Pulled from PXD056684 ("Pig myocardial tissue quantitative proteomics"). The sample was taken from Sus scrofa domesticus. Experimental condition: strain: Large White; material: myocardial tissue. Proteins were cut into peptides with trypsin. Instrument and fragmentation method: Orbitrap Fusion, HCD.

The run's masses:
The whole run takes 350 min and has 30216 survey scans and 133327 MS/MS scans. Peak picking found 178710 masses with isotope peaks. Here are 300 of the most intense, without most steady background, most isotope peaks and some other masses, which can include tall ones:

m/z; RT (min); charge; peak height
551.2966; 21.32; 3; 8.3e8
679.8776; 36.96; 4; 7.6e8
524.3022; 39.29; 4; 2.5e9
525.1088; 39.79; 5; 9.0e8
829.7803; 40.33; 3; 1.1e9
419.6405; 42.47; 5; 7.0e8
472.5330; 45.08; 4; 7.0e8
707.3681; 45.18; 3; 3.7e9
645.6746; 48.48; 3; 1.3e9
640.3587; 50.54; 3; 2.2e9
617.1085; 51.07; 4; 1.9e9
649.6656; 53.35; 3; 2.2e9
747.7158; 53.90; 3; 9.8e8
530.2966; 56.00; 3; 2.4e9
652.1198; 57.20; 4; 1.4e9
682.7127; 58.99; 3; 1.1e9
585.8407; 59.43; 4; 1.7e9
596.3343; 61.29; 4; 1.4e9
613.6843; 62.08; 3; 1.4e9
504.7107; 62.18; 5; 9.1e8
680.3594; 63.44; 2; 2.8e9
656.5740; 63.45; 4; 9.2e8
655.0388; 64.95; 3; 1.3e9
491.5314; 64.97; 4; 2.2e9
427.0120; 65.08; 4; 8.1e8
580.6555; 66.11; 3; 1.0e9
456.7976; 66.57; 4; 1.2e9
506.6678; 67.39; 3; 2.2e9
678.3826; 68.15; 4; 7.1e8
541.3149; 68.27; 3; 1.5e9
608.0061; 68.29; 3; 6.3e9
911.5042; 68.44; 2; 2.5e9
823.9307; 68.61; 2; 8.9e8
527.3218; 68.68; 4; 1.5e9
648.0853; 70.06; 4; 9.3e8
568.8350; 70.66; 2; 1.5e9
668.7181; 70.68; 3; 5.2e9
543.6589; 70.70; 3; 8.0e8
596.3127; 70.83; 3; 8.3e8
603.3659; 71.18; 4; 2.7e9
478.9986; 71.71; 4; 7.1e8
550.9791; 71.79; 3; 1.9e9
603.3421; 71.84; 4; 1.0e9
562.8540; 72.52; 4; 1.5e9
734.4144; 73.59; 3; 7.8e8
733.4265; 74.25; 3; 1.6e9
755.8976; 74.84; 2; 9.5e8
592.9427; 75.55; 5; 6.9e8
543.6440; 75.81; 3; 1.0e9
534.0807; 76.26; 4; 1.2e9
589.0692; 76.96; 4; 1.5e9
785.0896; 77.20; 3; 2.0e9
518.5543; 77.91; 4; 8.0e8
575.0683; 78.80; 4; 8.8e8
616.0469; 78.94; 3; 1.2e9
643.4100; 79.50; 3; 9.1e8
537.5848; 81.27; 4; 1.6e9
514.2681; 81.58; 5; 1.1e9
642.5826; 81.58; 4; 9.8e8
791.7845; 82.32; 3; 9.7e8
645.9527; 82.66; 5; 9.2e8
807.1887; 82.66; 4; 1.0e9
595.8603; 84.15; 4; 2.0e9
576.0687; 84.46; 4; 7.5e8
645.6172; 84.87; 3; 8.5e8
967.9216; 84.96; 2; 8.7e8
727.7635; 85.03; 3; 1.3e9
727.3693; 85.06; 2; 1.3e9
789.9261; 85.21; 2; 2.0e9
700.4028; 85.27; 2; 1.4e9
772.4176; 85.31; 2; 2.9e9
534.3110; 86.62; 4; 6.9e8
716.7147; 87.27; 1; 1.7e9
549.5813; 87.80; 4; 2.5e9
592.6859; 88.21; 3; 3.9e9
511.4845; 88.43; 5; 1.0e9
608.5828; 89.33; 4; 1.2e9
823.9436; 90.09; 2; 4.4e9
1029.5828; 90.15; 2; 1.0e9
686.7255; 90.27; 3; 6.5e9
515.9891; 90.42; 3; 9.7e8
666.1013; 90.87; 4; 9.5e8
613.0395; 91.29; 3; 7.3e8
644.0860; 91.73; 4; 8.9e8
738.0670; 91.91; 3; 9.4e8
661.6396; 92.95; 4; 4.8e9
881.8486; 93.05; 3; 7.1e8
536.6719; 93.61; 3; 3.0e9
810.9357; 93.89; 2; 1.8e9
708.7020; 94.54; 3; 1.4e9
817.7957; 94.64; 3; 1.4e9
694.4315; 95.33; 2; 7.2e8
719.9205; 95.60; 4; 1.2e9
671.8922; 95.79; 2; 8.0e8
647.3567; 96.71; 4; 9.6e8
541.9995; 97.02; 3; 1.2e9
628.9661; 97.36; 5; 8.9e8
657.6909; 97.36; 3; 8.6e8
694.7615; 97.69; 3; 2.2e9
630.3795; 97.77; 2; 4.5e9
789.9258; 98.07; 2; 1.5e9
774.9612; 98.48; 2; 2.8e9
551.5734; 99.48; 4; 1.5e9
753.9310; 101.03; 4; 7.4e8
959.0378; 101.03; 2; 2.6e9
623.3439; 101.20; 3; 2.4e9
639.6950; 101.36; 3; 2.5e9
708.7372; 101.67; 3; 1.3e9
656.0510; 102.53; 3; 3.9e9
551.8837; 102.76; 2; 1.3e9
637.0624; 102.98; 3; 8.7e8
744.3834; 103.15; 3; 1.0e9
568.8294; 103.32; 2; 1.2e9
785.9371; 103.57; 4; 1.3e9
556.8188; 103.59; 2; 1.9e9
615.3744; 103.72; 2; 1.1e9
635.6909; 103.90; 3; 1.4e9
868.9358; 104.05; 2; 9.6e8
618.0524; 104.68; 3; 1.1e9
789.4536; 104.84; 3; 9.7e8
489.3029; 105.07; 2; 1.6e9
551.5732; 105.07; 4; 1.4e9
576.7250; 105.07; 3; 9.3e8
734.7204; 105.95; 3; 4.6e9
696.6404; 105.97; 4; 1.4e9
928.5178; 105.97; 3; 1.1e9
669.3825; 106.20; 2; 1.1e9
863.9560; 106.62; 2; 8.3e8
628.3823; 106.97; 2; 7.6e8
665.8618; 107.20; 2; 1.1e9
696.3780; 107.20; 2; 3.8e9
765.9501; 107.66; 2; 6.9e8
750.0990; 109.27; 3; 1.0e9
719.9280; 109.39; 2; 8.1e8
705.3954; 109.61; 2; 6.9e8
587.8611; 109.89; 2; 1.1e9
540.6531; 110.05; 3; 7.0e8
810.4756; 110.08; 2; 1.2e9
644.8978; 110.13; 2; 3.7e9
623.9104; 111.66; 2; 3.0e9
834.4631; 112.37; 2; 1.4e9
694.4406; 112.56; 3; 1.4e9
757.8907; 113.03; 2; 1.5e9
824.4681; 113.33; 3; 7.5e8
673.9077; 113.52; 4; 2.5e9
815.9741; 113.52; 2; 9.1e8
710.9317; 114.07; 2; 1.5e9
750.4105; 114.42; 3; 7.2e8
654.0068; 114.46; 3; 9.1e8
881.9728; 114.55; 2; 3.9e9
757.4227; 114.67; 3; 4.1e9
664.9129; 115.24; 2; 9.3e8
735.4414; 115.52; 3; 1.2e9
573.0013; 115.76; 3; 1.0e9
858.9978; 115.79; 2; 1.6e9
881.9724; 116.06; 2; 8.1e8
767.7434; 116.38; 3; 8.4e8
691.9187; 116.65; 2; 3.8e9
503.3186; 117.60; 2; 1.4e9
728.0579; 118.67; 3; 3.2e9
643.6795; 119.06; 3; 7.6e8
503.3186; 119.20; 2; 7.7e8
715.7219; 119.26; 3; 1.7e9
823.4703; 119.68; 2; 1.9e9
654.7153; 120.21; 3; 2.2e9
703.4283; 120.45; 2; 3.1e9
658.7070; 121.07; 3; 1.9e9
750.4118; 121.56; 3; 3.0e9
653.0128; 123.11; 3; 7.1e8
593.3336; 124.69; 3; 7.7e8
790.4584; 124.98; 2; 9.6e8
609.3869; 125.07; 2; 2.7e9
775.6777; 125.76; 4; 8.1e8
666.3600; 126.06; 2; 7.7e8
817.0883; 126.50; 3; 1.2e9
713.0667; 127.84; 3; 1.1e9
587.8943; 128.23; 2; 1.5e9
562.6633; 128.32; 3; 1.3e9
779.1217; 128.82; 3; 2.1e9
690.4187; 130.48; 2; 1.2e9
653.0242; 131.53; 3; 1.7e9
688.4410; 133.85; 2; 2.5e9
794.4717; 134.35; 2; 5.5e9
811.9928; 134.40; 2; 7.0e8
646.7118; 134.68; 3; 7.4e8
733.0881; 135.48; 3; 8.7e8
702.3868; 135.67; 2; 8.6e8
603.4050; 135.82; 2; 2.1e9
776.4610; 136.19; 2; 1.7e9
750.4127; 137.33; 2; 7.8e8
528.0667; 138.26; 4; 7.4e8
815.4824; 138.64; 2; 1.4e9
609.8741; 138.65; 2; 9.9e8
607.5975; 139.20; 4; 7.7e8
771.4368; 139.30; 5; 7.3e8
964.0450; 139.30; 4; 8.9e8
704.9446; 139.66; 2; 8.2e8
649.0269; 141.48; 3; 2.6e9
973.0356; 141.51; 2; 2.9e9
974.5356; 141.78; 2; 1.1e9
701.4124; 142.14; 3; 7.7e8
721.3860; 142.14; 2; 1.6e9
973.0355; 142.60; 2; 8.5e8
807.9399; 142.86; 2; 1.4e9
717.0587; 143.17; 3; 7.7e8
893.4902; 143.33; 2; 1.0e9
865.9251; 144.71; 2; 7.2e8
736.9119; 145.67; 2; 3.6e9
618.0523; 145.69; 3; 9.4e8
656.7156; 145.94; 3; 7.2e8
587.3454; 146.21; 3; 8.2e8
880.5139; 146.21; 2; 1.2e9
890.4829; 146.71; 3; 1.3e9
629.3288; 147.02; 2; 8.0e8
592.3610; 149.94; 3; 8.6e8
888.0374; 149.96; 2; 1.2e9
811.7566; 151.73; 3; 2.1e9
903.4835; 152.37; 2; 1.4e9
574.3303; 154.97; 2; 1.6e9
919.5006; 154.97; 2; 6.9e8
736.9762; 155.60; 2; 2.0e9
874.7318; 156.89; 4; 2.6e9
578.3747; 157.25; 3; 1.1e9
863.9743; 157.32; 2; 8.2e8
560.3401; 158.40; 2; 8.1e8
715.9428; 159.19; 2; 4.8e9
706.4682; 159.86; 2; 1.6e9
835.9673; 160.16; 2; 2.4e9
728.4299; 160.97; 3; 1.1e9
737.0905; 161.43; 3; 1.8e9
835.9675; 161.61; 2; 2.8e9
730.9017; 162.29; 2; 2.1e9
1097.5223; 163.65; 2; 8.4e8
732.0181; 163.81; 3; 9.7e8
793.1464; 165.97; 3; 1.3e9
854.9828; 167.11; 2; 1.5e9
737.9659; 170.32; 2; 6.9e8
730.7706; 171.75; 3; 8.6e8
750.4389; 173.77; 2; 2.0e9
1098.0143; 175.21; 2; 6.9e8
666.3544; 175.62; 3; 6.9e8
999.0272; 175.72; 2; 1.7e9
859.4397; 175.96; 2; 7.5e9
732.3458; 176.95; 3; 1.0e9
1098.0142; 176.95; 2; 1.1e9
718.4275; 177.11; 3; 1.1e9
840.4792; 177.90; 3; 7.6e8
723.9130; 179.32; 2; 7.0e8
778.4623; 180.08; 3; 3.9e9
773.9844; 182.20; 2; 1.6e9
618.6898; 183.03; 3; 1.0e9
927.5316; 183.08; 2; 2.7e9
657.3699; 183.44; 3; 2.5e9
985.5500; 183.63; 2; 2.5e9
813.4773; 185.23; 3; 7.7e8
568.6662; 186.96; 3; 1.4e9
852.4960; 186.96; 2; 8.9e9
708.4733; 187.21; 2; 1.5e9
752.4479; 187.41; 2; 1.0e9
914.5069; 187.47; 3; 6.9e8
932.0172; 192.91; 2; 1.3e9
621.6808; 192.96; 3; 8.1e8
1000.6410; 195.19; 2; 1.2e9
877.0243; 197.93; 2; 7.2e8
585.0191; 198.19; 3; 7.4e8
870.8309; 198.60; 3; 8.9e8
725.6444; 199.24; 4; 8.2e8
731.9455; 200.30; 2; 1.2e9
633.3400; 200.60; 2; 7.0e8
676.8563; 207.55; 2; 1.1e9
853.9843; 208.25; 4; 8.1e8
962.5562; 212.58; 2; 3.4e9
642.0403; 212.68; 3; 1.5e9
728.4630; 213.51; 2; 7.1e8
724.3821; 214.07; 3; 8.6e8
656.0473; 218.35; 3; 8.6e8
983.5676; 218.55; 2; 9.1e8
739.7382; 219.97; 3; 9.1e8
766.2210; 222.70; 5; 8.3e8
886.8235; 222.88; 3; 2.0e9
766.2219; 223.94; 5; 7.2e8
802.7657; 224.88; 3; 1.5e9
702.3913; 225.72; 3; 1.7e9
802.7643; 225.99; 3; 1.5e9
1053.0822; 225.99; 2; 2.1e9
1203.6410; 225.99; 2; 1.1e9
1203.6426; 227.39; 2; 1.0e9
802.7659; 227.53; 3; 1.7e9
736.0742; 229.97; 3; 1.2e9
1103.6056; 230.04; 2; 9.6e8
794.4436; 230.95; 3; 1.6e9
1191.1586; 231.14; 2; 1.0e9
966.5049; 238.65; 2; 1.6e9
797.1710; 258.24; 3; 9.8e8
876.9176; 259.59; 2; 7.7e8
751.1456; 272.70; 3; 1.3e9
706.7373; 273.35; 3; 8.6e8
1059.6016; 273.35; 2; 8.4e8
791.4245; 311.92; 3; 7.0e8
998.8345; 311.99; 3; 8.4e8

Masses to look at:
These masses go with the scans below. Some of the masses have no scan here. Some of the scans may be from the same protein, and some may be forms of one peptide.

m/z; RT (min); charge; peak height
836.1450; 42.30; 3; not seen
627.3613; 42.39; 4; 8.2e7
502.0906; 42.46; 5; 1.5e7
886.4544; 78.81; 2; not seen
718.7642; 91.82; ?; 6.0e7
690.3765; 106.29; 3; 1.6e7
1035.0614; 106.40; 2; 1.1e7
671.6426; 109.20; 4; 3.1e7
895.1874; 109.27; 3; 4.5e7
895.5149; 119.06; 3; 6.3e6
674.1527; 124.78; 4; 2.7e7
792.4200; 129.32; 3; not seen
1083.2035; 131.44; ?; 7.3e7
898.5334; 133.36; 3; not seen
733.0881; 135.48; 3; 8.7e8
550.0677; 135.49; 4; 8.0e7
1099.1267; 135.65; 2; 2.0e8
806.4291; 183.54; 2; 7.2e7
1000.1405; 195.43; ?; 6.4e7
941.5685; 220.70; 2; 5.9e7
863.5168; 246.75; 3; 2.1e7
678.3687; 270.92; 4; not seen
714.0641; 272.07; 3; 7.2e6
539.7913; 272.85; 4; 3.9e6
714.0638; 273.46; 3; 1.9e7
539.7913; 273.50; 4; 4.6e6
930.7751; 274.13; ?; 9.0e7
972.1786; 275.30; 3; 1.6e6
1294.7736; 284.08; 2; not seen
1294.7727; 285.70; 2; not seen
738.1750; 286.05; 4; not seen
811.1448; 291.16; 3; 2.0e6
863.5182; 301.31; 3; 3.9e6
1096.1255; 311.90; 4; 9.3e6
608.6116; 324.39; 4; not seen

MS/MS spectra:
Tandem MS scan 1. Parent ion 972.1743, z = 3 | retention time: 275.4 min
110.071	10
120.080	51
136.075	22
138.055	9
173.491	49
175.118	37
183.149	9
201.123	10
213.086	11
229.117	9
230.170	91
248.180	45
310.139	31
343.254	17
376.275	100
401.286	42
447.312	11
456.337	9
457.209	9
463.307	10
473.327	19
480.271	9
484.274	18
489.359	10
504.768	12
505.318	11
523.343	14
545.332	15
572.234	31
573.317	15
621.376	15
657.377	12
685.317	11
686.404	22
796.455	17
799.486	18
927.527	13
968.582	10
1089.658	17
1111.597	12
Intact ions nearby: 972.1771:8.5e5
Ions assigned: -
Candidate: no reliable match

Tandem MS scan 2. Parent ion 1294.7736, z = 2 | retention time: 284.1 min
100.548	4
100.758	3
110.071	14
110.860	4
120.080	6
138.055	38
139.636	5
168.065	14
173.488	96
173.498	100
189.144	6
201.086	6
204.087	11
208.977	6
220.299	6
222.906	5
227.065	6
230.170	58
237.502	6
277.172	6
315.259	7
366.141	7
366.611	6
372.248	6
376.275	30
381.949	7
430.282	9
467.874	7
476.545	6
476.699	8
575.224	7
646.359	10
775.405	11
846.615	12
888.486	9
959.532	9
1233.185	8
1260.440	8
Ions assigned:
- y_1+, 376.275
- y_3+, 846.615
- b_2+, 430.282
- b_4+, 646.359
- b_5+, 775.405
- b_6+, 888.486
- tag ion, 230.170
Candidate: (tmt)-SLTDELALVDVLEDK(tmt)LK(tmt) [0.90]
From: L-lactate dehydrogenase B chain (LDHB, P00336)

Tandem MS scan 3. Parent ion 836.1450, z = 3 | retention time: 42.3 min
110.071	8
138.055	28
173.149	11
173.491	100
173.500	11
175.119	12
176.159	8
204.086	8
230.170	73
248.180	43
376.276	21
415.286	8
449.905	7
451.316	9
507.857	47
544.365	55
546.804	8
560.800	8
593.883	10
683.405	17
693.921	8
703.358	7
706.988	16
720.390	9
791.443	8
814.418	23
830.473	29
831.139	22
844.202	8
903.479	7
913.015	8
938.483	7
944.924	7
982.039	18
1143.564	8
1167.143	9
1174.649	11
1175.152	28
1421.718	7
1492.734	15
Ions assigned:
- y_1+, 376.276
- y_3+, 544.365
- y_4++, 451.316
- y_5++, 507.857
- y_7++, 593.883
- y_9++, 693.921
- b_4+, 683.405
- b_8++, 560.800
- b_12+, 1492.734
- b_14++, 982.039
- parent-NH3+++, 830.473
- tag ion, 230.170
Candidate: (tmt)-ARPEPNPEAEGDLK(tmt)PAK(tmt) [0.90]
From: NADH dehydrogenase [ubiquinone] 1 alpha subcomplex subunit 8 (NDUFA8, F1SLR1)

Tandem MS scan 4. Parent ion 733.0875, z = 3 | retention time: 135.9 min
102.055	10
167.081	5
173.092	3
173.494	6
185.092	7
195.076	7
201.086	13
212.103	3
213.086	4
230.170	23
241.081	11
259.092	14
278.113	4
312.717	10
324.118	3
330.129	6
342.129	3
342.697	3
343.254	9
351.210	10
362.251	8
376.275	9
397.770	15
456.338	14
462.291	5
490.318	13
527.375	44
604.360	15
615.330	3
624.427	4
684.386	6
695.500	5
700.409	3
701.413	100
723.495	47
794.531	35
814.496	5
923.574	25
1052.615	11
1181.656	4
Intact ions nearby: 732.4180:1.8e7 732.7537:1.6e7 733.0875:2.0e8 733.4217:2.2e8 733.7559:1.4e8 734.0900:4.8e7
Ions assigned:
- y_1+, 376.275
- y_2+, 490.318
- y_3+, 604.360
- y_4+, 701.413
- y_4++, 351.210
- y_5+, 814.496
- b_1+, 343.254
- b_2+, 456.338
- b_3+, 527.375
- b_4+, 624.427
- b_5+, 723.495
- b_6+, 794.531
- b_7+, 923.574
- b_8+, 1052.615
- b_9+, 1181.656
- y_4-NH3+, 684.386
- y_4-NH3++, 342.697
- a_5+, 695.500
- int(AE-CO), 173.092
- int(AE), 201.086
- int(PN), 212.103
- int(EE-H2O), 241.081
- int(EE), 259.092
- int(AEE), 330.129
- imm. E, 102.055
- tag ion, 230.170
Candidate: (tmt)-LIAPVAEEETTIPNNK(tmt) [0.99]
From: L-lactate dehydrogenase B chain (LDHB, P00336)

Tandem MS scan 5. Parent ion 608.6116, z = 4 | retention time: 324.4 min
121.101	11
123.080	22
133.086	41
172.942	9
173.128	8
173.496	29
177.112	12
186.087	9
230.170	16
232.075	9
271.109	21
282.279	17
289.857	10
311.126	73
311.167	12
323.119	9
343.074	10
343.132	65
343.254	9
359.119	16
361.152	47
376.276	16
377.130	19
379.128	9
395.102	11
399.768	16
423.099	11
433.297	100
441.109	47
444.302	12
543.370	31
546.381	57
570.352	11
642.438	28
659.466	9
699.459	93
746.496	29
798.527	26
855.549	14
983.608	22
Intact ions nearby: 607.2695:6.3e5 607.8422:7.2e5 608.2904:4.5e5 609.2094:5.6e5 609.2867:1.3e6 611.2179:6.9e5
Ions assigned:
- y_1+, 376.276
- y_2+, 433.297
- y_3+, 546.381
- y_4+, 659.466
- y_5+, 746.496
- b_1+, 343.254
- b_2+, 444.302
- b_3+, 543.370
- b_4+, 642.438
- b_5+, 699.459
- b_6+, 798.527
- b_7+, 855.549
- b_8+, 983.608
- int(GQ), 186.087
- int(AC(cam)), 232.075
- tag ion, 230.170
Candidate: (tmt)-ITVVGVGQVGMAC(cam)AISILGK(tmt) [0.99]
From: L-lactate dehydrogenase B chain (LDHB, P00336)

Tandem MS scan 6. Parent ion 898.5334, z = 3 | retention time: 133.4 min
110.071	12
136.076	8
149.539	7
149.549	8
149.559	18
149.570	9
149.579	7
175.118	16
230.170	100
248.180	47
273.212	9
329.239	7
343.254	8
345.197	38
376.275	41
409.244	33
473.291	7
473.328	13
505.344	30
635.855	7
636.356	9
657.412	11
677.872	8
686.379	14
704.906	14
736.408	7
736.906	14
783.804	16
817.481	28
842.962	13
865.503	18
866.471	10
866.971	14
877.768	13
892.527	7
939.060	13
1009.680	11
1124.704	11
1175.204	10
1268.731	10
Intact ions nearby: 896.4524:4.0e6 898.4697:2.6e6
Ions assigned:
- y_1+, 376.275
- b_1+, 343.254
- b_9++, 635.855
- b_10++, 686.379
- b_10-NH3++, 677.872
- parent-H2O+++, 892.527
- imm. Y, 136.076
- tag ion, 230.170
- b_9++ 13C, 636.356
Candidate: (tmt)-LLAMQQARETAVQQYK(tmt)K(tmt) [0.75]; or (tmt)-NK(tmt)DPLNETVVDLYK(tmt)K(tmt) as its M+1 isotope [0.05]; or something unlisted [0.20]
From: Mirror-image polydactyly 1 (MIPOL1, A0A8D0RTL7), if the peptide is right

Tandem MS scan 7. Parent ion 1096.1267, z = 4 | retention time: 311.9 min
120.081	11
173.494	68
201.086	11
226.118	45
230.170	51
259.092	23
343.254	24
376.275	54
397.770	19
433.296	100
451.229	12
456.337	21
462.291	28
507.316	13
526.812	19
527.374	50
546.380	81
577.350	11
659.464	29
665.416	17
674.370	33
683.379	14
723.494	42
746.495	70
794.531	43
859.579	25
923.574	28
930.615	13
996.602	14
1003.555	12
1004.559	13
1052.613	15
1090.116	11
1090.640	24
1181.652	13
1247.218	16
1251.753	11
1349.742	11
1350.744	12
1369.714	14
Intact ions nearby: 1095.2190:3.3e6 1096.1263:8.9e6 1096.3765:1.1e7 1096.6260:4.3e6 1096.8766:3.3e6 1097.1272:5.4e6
Ions assigned:
- y_1+, 376.275
- y_2+, 433.296
- y_3+, 546.380
- y_4+, 659.464
- y_5+, 746.495
- y_6+, 859.579
- y_7+, 930.615
- y_8+, 1090.640
- y_11+, 1349.742
- b_1+, 343.254
- b_2+, 456.337
- b_3+, 527.374
- b_5+, 723.494
- b_6+, 794.531
- b_7+, 923.574
- b_8+, 1052.613
- b_9+, 1181.652
- b_16++, 1090.116
- int(AE), 201.086
- int(EE), 259.092
- tag ion, 230.170
- y_11+ 13C, 1350.744
Candidate: (tmt)-LIAPVAEEETTIPNNK(tmt)ITVVGVGQVGMAC(cam)AISILGK(tmt) as its M+1 isotope [0.95]
From: L-lactate dehydrogenase B chain (LDHB, P00336)

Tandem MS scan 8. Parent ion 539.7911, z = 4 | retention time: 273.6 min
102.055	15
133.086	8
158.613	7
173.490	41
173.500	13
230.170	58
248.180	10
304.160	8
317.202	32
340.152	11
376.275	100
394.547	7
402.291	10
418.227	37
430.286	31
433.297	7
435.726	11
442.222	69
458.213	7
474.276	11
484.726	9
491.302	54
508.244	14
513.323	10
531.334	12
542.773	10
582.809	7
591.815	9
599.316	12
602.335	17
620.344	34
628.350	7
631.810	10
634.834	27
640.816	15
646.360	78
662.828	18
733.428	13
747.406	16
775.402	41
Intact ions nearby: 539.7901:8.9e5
Against scan 2, the neutral mass is about 432.40 Da lighter. Recurring here: scan 2's b_2+, b_4+, b_5+ and y_1+.
Ions assigned:
- y_1+, 376.275
- y_2+, 491.302
- y_3+, 620.344
- y_4+, 733.428
- y_7++, 542.773
- y_8++, 599.316
- y_9++, 634.834
- b_1+, 317.202
- b_2+, 430.286
- b_3+, 531.334
- b_4+, 646.360
- b_5+, 775.402
- y_2-NH3+, 474.276
- y_3-H2O+, 602.335
- y_6-NH3++, 484.726
- b_3-H2O+, 513.323
- b_4-H2O+, 628.350
- a_2+, 402.291
- a_5+, 747.406
- imm. E, 102.055
- tag ion, 230.170
Candidate: (tmt)-SLTDELALVDVLEDK(tmt) plus a calcium ion in place of two protons (+37.947 Da), site not determined [0.90]
From: L-lactate dehydrogenase B chain (LDHB, P00336)

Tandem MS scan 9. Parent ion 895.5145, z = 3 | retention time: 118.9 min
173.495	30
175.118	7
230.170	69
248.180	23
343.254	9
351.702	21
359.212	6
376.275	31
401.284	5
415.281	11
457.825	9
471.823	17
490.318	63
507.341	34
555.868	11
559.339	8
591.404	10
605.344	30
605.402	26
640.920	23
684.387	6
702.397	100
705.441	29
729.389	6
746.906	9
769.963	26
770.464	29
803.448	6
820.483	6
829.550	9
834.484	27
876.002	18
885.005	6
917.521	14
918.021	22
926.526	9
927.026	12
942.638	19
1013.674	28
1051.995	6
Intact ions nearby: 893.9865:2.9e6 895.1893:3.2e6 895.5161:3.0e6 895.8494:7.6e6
Ions assigned:
- y_1+, 376.275
- y_2+, 490.318
- y_3+, 605.344
- y_4+, 702.397
- y_4++, 351.702
- b_1+, 359.212
- b_3+, 829.550
- b_3++, 415.281
- b_4+, 942.638
- b_4++, 471.823
- b_5+, 1013.674
- b_5++, 507.341
- b_6++, 555.868
- b_7++, 605.402
- b_8++, 640.920
- b_9++, 705.441
- b_10++, 769.963
- b_11++, 834.484
- b_12++, 885.005
- y_4-H2O+, 684.387
- b_12-H2O++, 876.002
- b_13-H2O++, 926.526
- b_13-NH3++, 927.026
- tag ion, 230.170
- b_10++ 13C, 770.464
Candidate: (tmt)-EK(tmt)LIAPVAEEETTIPN(deam)NK(tmt) [0.98]
From: L-lactate dehydrogenase B chain (LDHB, P00336)

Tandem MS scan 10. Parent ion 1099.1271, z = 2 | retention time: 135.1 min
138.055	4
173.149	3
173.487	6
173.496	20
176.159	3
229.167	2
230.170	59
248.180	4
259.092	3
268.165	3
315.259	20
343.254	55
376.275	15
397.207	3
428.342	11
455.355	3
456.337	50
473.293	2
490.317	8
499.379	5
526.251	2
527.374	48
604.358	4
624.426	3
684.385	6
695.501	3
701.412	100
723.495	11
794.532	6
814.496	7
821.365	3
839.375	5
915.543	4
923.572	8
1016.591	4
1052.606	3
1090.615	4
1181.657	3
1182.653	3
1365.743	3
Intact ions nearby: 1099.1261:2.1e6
The same neutral mass as scan 4, at another charge. Shared peaks include that scan's b_7+, b_8+, b_9+, y_1+, y_2+, y_3+, y_4+ and y_5+.
Ions assigned:
- y_1+, 376.275
- y_2+, 490.317
- y_3+, 604.358
- y_4+, 701.412
- y_5+, 814.496
- y_6+, 915.543
- y_7+, 1016.591
- b_1+, 343.254
- b_2+, 456.337
- b_3+, 527.374
- b_4+, 624.426
- b_5+, 723.495
- b_6+, 794.532
- b_7+, 923.572
- b_8+, 1052.606
- b_9+, 1181.657
- y_2-NH3+, 473.293
- y_4-NH3+, 684.385
- b_11-H2O+, 1365.743
- a_1+, 315.259
- a_2+, 428.342
- a_3+, 499.379
- a_5+, 695.501
- parent-NH3++, 1090.615
- int(EE), 259.092
- int(APV), 268.165
- int(PVAE), 397.207
- int(PVAEE), 526.251
- tag ion, 230.170
- b_9+ 13C, 1182.653
Candidate: (tmt)-LIAPVAEEETTIPNNK(tmt) [0.99]
From: L-lactate dehydrogenase B chain (LDHB, P00336)

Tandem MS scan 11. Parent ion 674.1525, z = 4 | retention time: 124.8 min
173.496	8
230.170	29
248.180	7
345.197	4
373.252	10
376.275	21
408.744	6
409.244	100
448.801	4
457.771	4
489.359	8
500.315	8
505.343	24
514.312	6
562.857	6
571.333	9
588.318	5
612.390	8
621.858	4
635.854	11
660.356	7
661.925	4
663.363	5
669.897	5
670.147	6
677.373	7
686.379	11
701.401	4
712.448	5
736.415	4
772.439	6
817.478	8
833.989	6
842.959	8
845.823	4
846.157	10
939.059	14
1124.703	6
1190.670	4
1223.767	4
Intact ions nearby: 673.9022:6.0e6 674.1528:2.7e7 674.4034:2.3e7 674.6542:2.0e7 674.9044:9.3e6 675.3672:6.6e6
Ions assigned:
- y_1+, 376.275
- y_3++, 448.801
- y_4++, 505.343
- y_5+, 1124.703
- y_5++, 562.857
- y_6+, 1223.767
- y_6++, 612.390
- y_7++, 661.925
- y_8++, 712.448
- y_10++, 833.989
- y_12++, 939.059
- b_8-NH3++, 677.373
- tag ion, 230.170
Candidate: (tmt)-NK(tmt)DPLNETVVDLYK(tmt)K(tmt) as its M+1 isotope [0.90]
From: Myosin-7 (MYH7, P79293)

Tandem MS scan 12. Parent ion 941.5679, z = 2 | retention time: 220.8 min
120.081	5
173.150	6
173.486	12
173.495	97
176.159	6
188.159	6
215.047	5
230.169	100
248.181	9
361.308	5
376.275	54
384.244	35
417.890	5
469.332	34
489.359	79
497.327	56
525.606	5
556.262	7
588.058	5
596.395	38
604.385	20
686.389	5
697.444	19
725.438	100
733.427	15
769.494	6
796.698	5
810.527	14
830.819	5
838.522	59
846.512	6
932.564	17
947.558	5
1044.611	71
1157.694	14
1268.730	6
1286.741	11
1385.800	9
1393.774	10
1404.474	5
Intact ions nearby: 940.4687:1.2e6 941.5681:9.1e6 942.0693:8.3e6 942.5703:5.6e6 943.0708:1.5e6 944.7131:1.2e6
Ions assigned:
- y_1+, 376.275
- y_2+, 489.359
- y_3+, 604.385
- y_4+, 733.427
- y_5+, 846.512
- y_6+, 947.558
- y_7+, 1044.611
- y_8+, 1157.694
- y_9+, 1286.741
- y_10+, 1385.800
- b_2+, 384.244
- b_3+, 497.327
- b_4+, 596.395
- b_5+, 725.438
- b_6+, 838.522
- b_11+, 1393.774
- y_9-H2O+, 1268.730
- a_3+, 469.332
- a_5+, 697.444
- a_6+, 810.527
- parent-H2O++, 932.564
- int(PTLED), 556.262
- tag ion, 230.169
Candidate: (tmt)-PGIVELPTLEDLK(tmt) [0.99]
From: NADH dehydrogenase [ubiquinone] 1 alpha subcomplex subunit 8 (NDUFA8, F1SLR1)

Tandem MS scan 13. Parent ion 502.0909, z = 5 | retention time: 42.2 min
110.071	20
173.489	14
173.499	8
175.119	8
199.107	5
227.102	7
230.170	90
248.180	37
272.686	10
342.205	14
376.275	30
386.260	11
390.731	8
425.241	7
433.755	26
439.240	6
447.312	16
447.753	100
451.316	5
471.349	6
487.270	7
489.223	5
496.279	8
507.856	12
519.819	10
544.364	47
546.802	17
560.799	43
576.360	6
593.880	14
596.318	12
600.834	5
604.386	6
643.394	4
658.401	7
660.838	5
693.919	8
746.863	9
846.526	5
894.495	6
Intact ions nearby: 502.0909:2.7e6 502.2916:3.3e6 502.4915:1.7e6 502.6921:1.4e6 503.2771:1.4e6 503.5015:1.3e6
Same neutral mass as scan 3, at another charge and at about the same time. The peaks in common include that scan's b_8++, y_1+, y_3+, y_4++, y_5++, y_7++ and y_9++.
Ions assigned:
- y_1+, 376.275
- y_2+, 447.312
- y_3+, 544.364
- y_3++, 272.686
- y_4++, 451.316
- y_5++, 507.856
- y_7++, 593.880
- y_8++, 658.401
- y_9++, 693.919
- b_4++, 342.205
- b_5++, 390.731
- b_6+, 894.495
- b_6++, 447.753
- b_7++, 496.279
- b_8++, 560.799
- b_9++, 596.318
- b_10++, 660.838
- b_12++, 746.863
- b_6-NH3++, 439.240
- b_7-H2O++, 487.270
- int(PE-CO), 199.107
- int(PE), 227.102
- int(LK(tmt)), 471.349
- int(GDLK(tmt)), 643.394
- tag ion, 230.170
Candidate: (tmt)-ARPEPNPEAEGDLK(tmt)PAK(tmt) [0.99]
From: NADH dehydrogenase [ubiquinone] 1 alpha subcomplex subunit 8 (NDUFA8, F1SLR1)

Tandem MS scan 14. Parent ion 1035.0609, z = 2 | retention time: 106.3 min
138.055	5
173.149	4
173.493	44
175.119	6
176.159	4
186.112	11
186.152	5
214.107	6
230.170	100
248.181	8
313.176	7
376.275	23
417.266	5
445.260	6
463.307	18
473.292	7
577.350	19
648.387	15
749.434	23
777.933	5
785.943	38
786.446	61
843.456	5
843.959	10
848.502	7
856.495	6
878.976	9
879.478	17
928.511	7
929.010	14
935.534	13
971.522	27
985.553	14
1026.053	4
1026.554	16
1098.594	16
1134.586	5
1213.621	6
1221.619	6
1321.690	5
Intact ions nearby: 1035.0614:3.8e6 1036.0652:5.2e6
Ions assigned:
- y_1+, 376.275
- y_2+, 463.307
- y_3+, 577.350
- y_4+, 648.387
- y_5+, 749.434
- y_6+, 848.502
- y_7+, 935.534
- y_8+, 1098.594
- y_9+, 1213.621
- b_5+, 856.495
- b_6+, 971.522
- b_7+, 1134.586
- b_8+, 1221.619
- parent-H2O++, 1026.053
- parent-NH3++, 1026.554
- tag ion, 230.170
Candidate: (tmt)-IVADK(succ)DYSVTANSK(tmt) [0.85]; or something unlisted [0.15]
From: L-lactate dehydrogenase B chain (LDHB, P00336)

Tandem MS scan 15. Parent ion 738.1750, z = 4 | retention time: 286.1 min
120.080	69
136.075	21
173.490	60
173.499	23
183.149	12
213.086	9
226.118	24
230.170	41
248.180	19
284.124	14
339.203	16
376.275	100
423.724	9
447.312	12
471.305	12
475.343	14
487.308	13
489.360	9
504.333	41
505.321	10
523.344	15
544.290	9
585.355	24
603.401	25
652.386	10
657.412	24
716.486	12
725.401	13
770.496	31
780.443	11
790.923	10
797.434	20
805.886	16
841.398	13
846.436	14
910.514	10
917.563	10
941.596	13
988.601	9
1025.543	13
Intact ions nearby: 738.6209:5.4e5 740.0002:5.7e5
Ions assigned:
- y_1+, 376.275
- y_2+, 504.333
- y_3+, 603.401
- y_4+, 716.486
- y_6+, 941.596
- b_3+, 585.355
- b_5+, 797.434
- b_6+, 910.514
- b_7+, 1025.543
- y_2-NH3+, 487.308
- int(LPQ), 339.203
- tag ion, 230.170
Candidate: (tmt)-LQNPDLDSEM(ox)LLALPLPQLVQK(tmt) [0.90]
From: Fatty-acid amide hydrolase 1 (FAAH, Q9TUI8)

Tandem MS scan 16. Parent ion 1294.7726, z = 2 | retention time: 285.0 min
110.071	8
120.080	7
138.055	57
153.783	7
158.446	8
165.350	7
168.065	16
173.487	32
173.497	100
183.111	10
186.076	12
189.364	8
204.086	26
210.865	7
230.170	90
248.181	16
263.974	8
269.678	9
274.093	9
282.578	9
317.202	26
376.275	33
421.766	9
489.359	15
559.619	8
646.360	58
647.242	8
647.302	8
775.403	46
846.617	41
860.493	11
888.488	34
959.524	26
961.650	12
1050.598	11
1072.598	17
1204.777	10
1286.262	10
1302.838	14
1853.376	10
The same precursor as scan 2. Recurring here: scan 2's b_4+, b_5+, b_6+, y_1+ and y_3+.
Ions assigned:
- y_1+, 376.275
- y_2+, 489.359
- y_3+, 846.617
- y_4+, 961.650
- y_7+, 1302.838
- b_1+, 317.202
- b_4+, 646.360
- b_5+, 775.403
- b_6+, 888.488
- b_7+, 959.524
- b_8+, 1072.598
- b_15++, 1050.598
- a_6+, 860.493
- parent-NH3++, 1286.262
- tag ion, 230.170
Candidate: (tmt)-SLTDELALVDVLEDK(tmt)LK(tmt) [0.99]
From: L-lactate dehydrogenase B chain (LDHB, P00336)

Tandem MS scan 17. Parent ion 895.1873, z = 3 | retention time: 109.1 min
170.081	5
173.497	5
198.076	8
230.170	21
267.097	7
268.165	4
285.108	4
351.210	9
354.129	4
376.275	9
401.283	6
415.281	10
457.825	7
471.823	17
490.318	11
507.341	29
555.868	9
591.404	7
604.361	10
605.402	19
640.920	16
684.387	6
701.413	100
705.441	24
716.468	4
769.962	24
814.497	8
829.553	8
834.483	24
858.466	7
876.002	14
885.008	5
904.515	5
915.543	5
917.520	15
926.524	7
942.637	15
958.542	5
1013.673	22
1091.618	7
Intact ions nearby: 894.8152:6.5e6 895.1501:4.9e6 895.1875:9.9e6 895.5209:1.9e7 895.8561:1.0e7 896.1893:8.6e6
Relative to scan 9, the neutral mass is about 0.98 Da lighter. The peaks in common include scan 9's b_7++, b_8++, b_9++, b_10++, b_11++, b_12++, y_1+ and y_2+. Moved by the same mass, divided by the ion's charge: that scan's y_3+ to 604.361, y_4+ to 701.413, y_4++ to 351.210.
Ions assigned:
- y_1+, 376.275
- y_2+, 490.318
- y_3+, 604.361
- y_4+, 701.413
- y_4++, 351.210
- y_5+, 814.497
- y_6+, 915.543
- b_2+, 716.468
- b_3+, 829.553
- b_3++, 415.281
- b_4+, 942.637
- b_4++, 471.823
- b_5+, 1013.673
- b_5++, 507.341
- b_6++, 555.868
- b_7++, 605.402
- b_8++, 640.920
- b_9++, 705.441
- b_10++, 769.962
- b_11++, 834.483
- b_12++, 885.008
- y_4-NH3+, 684.387
- b_12-H2O++, 876.002
- b_13-H2O++, 926.524
- int(APV), 268.165
- tag ion, 230.170
Candidate: (tmt)-EK(tmt)LIAPVAEEETTIPNNK(tmt) [0.98]
From: L-lactate dehydrogenase B chain (LDHB, P00336)

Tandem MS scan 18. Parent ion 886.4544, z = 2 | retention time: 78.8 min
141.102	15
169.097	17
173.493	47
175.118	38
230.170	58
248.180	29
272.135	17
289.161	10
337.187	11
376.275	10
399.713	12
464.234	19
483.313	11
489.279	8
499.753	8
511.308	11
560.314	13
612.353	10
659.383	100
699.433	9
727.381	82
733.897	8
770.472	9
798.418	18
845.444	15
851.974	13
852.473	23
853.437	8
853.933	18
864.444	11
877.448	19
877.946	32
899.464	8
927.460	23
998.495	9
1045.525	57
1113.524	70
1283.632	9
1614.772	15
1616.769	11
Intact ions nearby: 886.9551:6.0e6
Ions assigned:
- y_1+, 175.118
- y_5+, 560.314
- y_6+, 659.383
- b_7+, 998.495
- b_8+, 1113.524
- parent-H2O++, 877.448
- parent-NH3++, 877.946
- tag ion, 230.170
Candidate: (tmt)-EEAPVQDDVLANSR [0.55]; or something unlisted [0.45]
From: Retroelement silencing factor 1 (A0A8D0X650), if the peptide is right

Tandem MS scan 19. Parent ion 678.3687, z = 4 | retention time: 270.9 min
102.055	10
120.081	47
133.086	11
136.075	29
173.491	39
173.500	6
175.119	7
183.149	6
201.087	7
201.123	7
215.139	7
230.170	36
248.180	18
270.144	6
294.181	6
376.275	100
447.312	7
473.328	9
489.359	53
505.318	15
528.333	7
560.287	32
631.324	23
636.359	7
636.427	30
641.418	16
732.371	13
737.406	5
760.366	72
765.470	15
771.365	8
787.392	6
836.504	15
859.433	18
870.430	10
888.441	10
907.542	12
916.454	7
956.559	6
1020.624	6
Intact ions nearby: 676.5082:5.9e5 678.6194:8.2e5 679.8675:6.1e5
Ions assigned:
- y_1+, 376.275
- y_2+, 489.359
- y_3+, 636.427
- y_4+, 765.470
- y_5+, 836.504
- y_6+, 907.542
- y_7+, 1020.624
- b_3+, 560.287
- b_4+, 631.324
- b_5+, 760.366
- b_6+, 859.433
- b_7+, 916.454
- a_5+, 732.371
- int(AE), 201.087
- int(VT), 201.123
- int(TL), 215.139
- imm. E, 102.055
- imm. F, 120.081
- tag ion, 230.170
Candidate: (tmt)-SQDAEVGDGTTSVTLLAAEFLK(tmt) [0.99]
From: T-complex protein 1 subunit eta (A0A480S5Y6)

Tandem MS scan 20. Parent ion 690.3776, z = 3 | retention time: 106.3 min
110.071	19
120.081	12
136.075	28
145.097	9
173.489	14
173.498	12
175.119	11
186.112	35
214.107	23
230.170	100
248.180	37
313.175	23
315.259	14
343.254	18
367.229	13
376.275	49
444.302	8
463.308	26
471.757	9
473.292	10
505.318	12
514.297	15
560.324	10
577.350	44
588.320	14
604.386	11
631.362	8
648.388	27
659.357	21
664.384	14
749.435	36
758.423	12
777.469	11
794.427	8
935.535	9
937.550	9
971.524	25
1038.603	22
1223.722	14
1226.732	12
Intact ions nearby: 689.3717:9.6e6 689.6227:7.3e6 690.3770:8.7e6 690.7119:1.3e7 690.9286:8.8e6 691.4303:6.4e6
Same neutral mass as scan 14, at another charge and at about the same time. Recurring here: that scan's b_6+, y_1+, y_2+, y_3+, y_4+, y_5+ and y_7+.
Ions assigned:
- y_1+, 376.275
- y_2+, 463.308
- y_3+, 577.350
- y_4+, 648.388
- y_5+, 749.435
- y_7+, 935.535
- b_1+, 343.254
- b_6+, 971.524
- y_3-NH3+, 560.324
- y_4-NH3+, 631.362
- a_1+, 315.259
- imm. Y, 136.075
- tag ion, 230.170
Candidate: (tmt)-IVADK(succ)DYSVTANSK(tmt) [0.90]
From: L-lactate dehydrogenase B chain (LDHB, P00336)

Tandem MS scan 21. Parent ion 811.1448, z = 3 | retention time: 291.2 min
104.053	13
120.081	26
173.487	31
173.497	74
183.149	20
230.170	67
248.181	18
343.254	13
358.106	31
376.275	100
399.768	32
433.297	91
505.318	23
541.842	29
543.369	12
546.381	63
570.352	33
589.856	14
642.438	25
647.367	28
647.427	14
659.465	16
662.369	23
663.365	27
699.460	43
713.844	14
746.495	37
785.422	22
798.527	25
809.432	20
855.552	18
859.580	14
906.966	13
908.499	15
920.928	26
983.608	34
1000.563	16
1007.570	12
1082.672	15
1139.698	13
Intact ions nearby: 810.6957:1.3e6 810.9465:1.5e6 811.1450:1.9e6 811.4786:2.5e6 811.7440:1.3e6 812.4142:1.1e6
Same neutral mass as scan 5, in a different charge state, but 33 min earlier. The peaks in common include scan 5's b_6+, b_7+, b_8+, y_1+, y_2+, y_3+, y_4+ and y_5+.
Ions assigned:
- y_1+, 376.275
- y_2+, 433.297
- y_3+, 546.381
- y_4+, 659.465
- y_5+, 746.495
- y_6+, 859.580
- b_1+, 343.254
- b_3+, 543.369
- b_4+, 642.438
- b_5+, 699.460
- b_6+, 798.527
- b_7+, 855.552
- b_8+, 983.608
- b_9+, 1082.672
- b_10+, 1139.698
- imm. M, 104.053
- tag ion, 230.170
Candidate: (tmt)-ITVVGVGQVGMAC(cam)AISILGK(tmt) [0.99]
From: L-lactate dehydrogenase B chain (LDHB, P00336)

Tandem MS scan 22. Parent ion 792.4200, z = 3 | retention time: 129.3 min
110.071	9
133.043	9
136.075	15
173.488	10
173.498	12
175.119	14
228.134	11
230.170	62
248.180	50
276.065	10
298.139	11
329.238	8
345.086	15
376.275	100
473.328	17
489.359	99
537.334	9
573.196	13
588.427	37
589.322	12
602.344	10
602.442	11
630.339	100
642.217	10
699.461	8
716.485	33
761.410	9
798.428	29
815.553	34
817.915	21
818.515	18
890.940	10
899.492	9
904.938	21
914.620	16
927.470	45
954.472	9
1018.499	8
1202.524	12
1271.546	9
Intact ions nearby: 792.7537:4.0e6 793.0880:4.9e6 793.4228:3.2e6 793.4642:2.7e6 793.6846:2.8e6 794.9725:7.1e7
Ions assigned:
- y_1+, 376.275
- y_2+, 489.359
- y_3+, 588.427
- y_4+, 716.485
- y_5+, 815.553
- y_6+, 914.620
- b_4+, 630.339
- b_6+, 798.428
- b_7+, 927.470
- b_9+, 1202.524
- y_4-NH3+, 699.461
- a_4+, 602.344
- int(VQ), 228.134
- int(C(cam)D), 276.065
- int(PAE), 298.139
- int(PAEC(cam)D), 573.196
- imm. C(cam), 133.043
- tag ion, 230.170
Candidate: (tmt)-NQGTPAEC(cam)DC(cam)VVVQVLK(tmt) [0.99]
From: Fatty-acid amide hydrolase 1 (FAAH, Q9TUI8)

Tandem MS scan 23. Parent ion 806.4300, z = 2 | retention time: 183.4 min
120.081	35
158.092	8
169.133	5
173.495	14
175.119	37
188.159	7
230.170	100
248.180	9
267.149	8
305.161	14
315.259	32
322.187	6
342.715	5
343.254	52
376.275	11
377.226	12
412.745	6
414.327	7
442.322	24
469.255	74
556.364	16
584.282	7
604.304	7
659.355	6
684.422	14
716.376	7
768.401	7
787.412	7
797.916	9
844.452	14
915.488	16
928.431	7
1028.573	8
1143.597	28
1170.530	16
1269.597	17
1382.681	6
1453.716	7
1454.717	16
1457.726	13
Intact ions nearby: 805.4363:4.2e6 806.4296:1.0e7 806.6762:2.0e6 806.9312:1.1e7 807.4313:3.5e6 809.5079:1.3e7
Ions assigned:
- y_1+, 175.119
- y_2+, 322.187
- y_3+, 469.255
- y_4+, 584.282
- y_6+, 768.401
- y_7+, 928.431
- y_9+, 1170.530
- y_10+, 1269.597
- b_1+, 343.254
- b_2+, 442.322
- b_3+, 556.364
- b_4+, 684.422
- b_5+, 844.452
- b_6+, 915.488
- b_7+, 1028.573
- b_8+, 1143.597
- y_1-NH3+, 158.092
- y_2-NH3+, 305.161
- a_1+, 315.259
- a_2+, 414.327
- parent-NH3++, 797.916
- imm. F, 120.081
- tag ion, 230.170
Candidate: (tmt)-LVNQC(cam)ALDFFR [0.99]
From: NADH dehydrogenase [ubiquinone] 1 alpha subcomplex subunit 8 (NDUFA8, F1SLR1)

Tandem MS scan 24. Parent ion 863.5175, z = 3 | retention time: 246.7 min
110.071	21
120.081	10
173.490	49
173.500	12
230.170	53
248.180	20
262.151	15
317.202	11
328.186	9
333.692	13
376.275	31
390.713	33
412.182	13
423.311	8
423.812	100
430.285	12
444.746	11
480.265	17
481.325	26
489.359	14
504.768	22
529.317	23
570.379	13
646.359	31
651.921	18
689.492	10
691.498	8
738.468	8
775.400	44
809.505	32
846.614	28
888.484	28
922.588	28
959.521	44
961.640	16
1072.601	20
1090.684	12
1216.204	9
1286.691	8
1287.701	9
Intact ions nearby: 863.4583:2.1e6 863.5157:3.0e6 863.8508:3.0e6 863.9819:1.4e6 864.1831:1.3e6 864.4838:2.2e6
The same neutral mass as scan 16, at another charge, but 38 min earlier. Recurring here: scan 16's b_5+, b_6+, b_7+, b_8+, y_1+, y_2+, y_3+ and y_4+.
Ions assigned:
- y_1+, 376.275
- y_2+, 489.359
- y_3+, 846.614
- y_3++, 423.812
- y_4+, 961.640
- y_4++, 481.325
- y_5+, 1090.684
- y_7++, 651.921
- b_1+, 317.202
- b_2+, 430.285
- b_4+, 646.359
- b_5+, 775.400
- b_6+, 888.484
- b_7+, 959.521
- b_8+, 1072.601
- b_10+, 1286.691
- int(LVD), 328.186
- tag ion, 230.170
- b_10+ 13C, 1287.701
Candidate: (tmt)-SLTDELALVDVLEDK(tmt)LK(tmt) [0.99]
From: L-lactate dehydrogenase B chain (LDHB, P00336)

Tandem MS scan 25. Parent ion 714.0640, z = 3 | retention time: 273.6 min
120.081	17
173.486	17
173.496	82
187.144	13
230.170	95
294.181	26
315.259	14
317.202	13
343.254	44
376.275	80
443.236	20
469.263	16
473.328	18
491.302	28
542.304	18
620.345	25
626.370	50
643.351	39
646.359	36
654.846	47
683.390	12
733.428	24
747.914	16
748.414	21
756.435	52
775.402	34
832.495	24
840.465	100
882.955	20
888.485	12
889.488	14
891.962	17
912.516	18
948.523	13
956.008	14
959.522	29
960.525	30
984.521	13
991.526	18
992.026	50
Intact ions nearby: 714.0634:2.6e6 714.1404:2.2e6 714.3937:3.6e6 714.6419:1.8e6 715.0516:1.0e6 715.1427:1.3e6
Relative to scan 8, the neutral mass is about 15.97 Da lighter. Shared peaks include scan 8's b_1+, b_4+, b_5+, y_1+, y_2+, y_3+ and y_4+.
Ions assigned:
- y_1+, 376.275
- y_2+, 491.302
- y_3+, 620.345
- y_4+, 733.428
- y_5+, 832.495
- y_10++, 683.390
- y_11++, 747.914
- b_1+, 317.202
- b_4+, 646.359
- b_5+, 775.402
- b_6+, 888.485
- b_7+, 959.522
- tag ion, 230.170
- y_11++ 13C, 748.414
- b_7+ 13C, 960.525
Candidate: (tmt)-SLTDELALVDVLEDK(tmt), carrying a sodium ion in place of a proton (+21.982 Da) at an undetermined site [0.90]
From: L-lactate dehydrogenase B chain (LDHB, P00336)

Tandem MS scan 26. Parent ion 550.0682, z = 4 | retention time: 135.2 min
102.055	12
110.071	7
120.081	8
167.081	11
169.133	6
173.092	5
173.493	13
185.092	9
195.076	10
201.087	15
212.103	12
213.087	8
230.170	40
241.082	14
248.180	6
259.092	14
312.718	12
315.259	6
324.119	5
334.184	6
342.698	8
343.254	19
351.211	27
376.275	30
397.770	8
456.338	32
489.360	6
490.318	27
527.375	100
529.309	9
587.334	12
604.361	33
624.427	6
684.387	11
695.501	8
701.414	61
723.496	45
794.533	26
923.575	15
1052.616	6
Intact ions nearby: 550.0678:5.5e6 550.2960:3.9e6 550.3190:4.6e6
Same neutral mass as scan 4, in a different charge state. Recurring here: that scan's b_6+, b_7+, b_8+, y_1+, y_2+, y_3+, y_4+ and y_4++.
Ions assigned:
- y_1+, 376.275
- y_2+, 490.318
- y_3+, 604.361
- y_4+, 701.414
- y_4++, 351.211
- b_1+, 343.254
- b_2+, 456.338
- b_3+, 527.375
- b_4+, 624.427
- b_5+, 723.496
- b_6+, 794.533
- b_7+, 923.575
- b_8+, 1052.616
- y_3-NH3+, 587.334
- y_4-NH3+, 684.387
- y_4-NH3++, 342.698
- a_1+, 315.259
- a_5+, 695.501
- int(AE-CO), 173.092
- int(AE), 201.087
- int(PN), 212.103
- int(EE-H2O), 241.082
- int(EE), 259.092
- imm. E, 102.055
- tag ion, 230.170
Candidate: (tmt)-LIAPVAEEETTIPNNK(tmt) [0.99]
From: L-lactate dehydrogenase B chain (LDHB, P00336)

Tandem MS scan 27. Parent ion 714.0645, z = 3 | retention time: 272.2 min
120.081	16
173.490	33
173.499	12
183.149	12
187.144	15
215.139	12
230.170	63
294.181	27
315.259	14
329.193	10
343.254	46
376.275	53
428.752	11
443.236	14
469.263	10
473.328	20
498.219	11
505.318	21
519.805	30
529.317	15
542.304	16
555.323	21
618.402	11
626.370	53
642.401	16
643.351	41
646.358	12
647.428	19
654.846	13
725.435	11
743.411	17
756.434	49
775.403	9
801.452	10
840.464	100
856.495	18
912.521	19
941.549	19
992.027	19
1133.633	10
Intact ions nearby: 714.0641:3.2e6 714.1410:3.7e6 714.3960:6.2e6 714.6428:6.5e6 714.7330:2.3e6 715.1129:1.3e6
Ions assigned:
- y_1+, 376.275
- b_4+, 646.358
- b_5+, 775.403
- tag ion, 230.170
Candidate: (tmt)-SLTDELALVDVLEDK(tmt) plus a sodium ion in place of a proton (+21.982 Da), site not determined [0.40]; or something unlisted [0.60]
From: L-lactate dehydrogenase B chain (LDHB, P00336), if the peptide is right

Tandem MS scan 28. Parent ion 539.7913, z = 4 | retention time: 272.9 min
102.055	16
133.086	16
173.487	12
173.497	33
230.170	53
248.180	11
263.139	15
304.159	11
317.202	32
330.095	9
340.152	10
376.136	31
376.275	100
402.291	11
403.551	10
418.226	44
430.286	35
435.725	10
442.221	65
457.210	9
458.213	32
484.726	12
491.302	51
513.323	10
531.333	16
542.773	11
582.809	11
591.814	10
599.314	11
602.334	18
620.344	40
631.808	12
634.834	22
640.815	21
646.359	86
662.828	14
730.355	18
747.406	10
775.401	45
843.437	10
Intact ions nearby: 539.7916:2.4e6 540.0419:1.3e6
The same precursor as scan 8. Recurring here: scan 8's b_4+, b_5+, y_1+, y_2+, y_3+, y_7++, y_8++ and y_9++.
Ions assigned:
- y_1+, 376.275
- y_2+, 491.302
- y_3+, 620.344
- y_7++, 542.773
- y_8++, 599.314
- y_9++, 634.834
- b_1+, 317.202
- b_2+, 430.286
- b_3+, 531.333
- b_4+, 646.359
- b_5+, 775.401
- y_3-H2O+, 602.334
- y_6-NH3++, 484.726
- b_3-H2O+, 513.323
- a_2+, 402.291
- a_5+, 747.406
- imm. E, 102.055
- tag ion, 230.170
Candidate: (tmt)-SLTDELALVDVLEDK(tmt) and a calcium ion in place of two protons (+37.947 Da), position not fixed by the fragments [0.90]
From: L-lactate dehydrogenase B chain (LDHB, P00336)

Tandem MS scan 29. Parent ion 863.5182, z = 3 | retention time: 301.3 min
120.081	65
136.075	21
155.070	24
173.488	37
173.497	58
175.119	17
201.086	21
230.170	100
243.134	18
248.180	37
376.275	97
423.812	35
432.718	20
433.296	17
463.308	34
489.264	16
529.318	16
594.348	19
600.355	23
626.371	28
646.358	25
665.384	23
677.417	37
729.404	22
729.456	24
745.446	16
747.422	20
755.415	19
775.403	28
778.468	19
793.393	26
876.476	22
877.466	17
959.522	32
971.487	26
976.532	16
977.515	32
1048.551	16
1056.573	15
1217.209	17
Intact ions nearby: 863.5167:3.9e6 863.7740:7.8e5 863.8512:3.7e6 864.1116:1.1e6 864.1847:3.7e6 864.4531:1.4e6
Same neutral mass as scan 2, at another charge, but 17 min later. Shared peaks include scan 2's b_4+, b_5+ and y_1+.
Ions assigned:
- y_1+, 376.275
- y_3++, 423.812
- b_4+, 646.358
- b_5+, 775.403
- b_7+, 959.522
- tag ion, 230.170
Candidate: (tmt)-SLTDELALVDVLEDK(tmt)LK(tmt) [0.90]
From: L-lactate dehydrogenase B chain (LDHB, P00336)
Probable second peptide in the scan: (tmt)-TAFDEAIAELDTLSEESYK(tmt), charge 3, m/z 864.11; its peaks: y_3+ 626.371, y_4+ 755.415, b_5+ 793.393, y_6+ 971.487, b_7+ 977.515, b_8+ 1048.551

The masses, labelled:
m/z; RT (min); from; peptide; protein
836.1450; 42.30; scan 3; (tmt)-ARPEPNPEAEGDLK(tmt)PAK(tmt); NDUFA8
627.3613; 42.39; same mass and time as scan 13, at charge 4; (tmt)-ARPEPNPEAEGDLK(tmt)PAK(tmt); NDUFA8
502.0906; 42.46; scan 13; (tmt)-ARPEPNPEAEGDLK(tmt)PAK(tmt); NDUFA8
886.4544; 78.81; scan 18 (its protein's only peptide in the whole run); (tmt)-EEAPVQDDVLANSR (uncertain); Retroelement silencing factor 1 (A0A8D0X650), if the peptide is right (rests on one peptide)
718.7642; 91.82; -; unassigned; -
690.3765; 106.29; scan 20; (tmt)-IVADK(succ)DYSVTANSK(tmt); LDHB
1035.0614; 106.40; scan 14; (tmt)-IVADK(succ)DYSVTANSK(tmt); LDHB
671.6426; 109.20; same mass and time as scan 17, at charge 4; (tmt)-EK(tmt)LIAPVAEEETTIPNNK(tmt); LDHB
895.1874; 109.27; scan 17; (tmt)-EK(tmt)LIAPVAEEETTIPNNK(tmt); LDHB
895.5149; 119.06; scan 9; (tmt)-EK(tmt)LIAPVAEEETTIPN(deam)NK(tmt); LDHB
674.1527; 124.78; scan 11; (tmt)-NK(tmt)DPLNETVVDLYK(tmt)K(tmt) as its M+1 isotope; MYH7
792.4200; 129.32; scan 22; (tmt)-NQGTPAEC(cam)DC(cam)VVVQVLK(tmt); FAAH
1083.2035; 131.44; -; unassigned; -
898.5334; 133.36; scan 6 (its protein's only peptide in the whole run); (tmt)-LLAMQQARETAVQQYK(tmt)K(tmt) (uncertain); MIPOL1, if the peptide is right (rests on one peptide)
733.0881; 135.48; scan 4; (tmt)-LIAPVAEEETTIPNNK(tmt); LDHB
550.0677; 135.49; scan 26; (tmt)-LIAPVAEEETTIPNNK(tmt); LDHB
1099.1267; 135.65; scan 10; (tmt)-LIAPVAEEETTIPNNK(tmt); LDHB
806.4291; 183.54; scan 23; (tmt)-LVNQC(cam)ALDFFR; NDUFA8
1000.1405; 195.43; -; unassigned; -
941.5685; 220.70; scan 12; (tmt)-PGIVELPTLEDLK(tmt); NDUFA8
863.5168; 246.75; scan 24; (tmt)-SLTDELALVDVLEDK(tmt)LK(tmt); LDHB
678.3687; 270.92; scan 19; (tmt)-SQDAEVGDGTTSVTLLAAEFLK(tmt); T-complex protein 1 subunit eta (A0A480S5Y6)
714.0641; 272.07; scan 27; (tmt)-SLTDELALVDVLEDK(tmt) with a sodium ion in place of a proton (+21.982 Da); the site is not settled (only a guess); LDHB, if the peptide is right
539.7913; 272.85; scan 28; (tmt)-SLTDELALVDVLEDK(tmt) with a calcium ion in place of two protons (+37.947 Da) (unlocalised); LDHB
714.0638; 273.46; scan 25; (tmt)-SLTDELALVDVLEDK(tmt) with a sodium ion in place of a proton (+21.982 Da); the site is not settled; LDHB
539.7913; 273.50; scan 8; (tmt)-SLTDELALVDVLEDK(tmt) and a calcium ion in place of two protons (+37.947 Da), position not fixed by the fragments; LDHB
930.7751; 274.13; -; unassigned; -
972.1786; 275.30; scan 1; unassigned; -
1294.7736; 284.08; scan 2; (tmt)-SLTDELALVDVLEDK(tmt)LK(tmt); LDHB
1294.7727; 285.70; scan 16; (tmt)-SLTDELALVDVLEDK(tmt)LK(tmt); LDHB
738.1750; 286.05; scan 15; (tmt)-LQNPDLDSEM(ox)LLALPLPQLVQK(tmt); FAAH
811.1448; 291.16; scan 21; (tmt)-ITVVGVGQVGMAC(cam)AISILGK(tmt); LDHB
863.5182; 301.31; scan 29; (tmt)-SLTDELALVDVLEDK(tmt)LK(tmt); LDHB
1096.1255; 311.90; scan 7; (tmt)-LIAPVAEEETTIPNNK(tmt)ITVVGVGQVGMAC(cam)AISILGK(tmt) as its M+1 isotope; LDHB
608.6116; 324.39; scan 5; (tmt)-ITVVGVGQVGMAC(cam)AISILGK(tmt); LDHB

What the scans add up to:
- Scans 2, 4, 5, 7, 8, 9, 10, 14, 16, 17, 20, 21, 24, 25, 26, 28 and 29: 7 peptides of L-lactate dehydrogenase B chain (LDHB, P00336). These scans cover residues 6-60 and 78-91 of its 334 residues. Scan 27 may belong here too.
- Scans 3, 12, 13 and 23: 3 peptides of NADH dehydrogenase [ubiquinone] 1 alpha subcomplex subunit 8 (NDUFA8, F1SLR1). These scans cover residues 79-91, 139-149 and 223-239 of its 249 residues.
- Scans 15 and 22: 2 peptides of Fatty-acid amide hydrolase 1 (FAAH, Q9TUI8). These scans cover residues 64-85 and 159-175 of its 579 residues.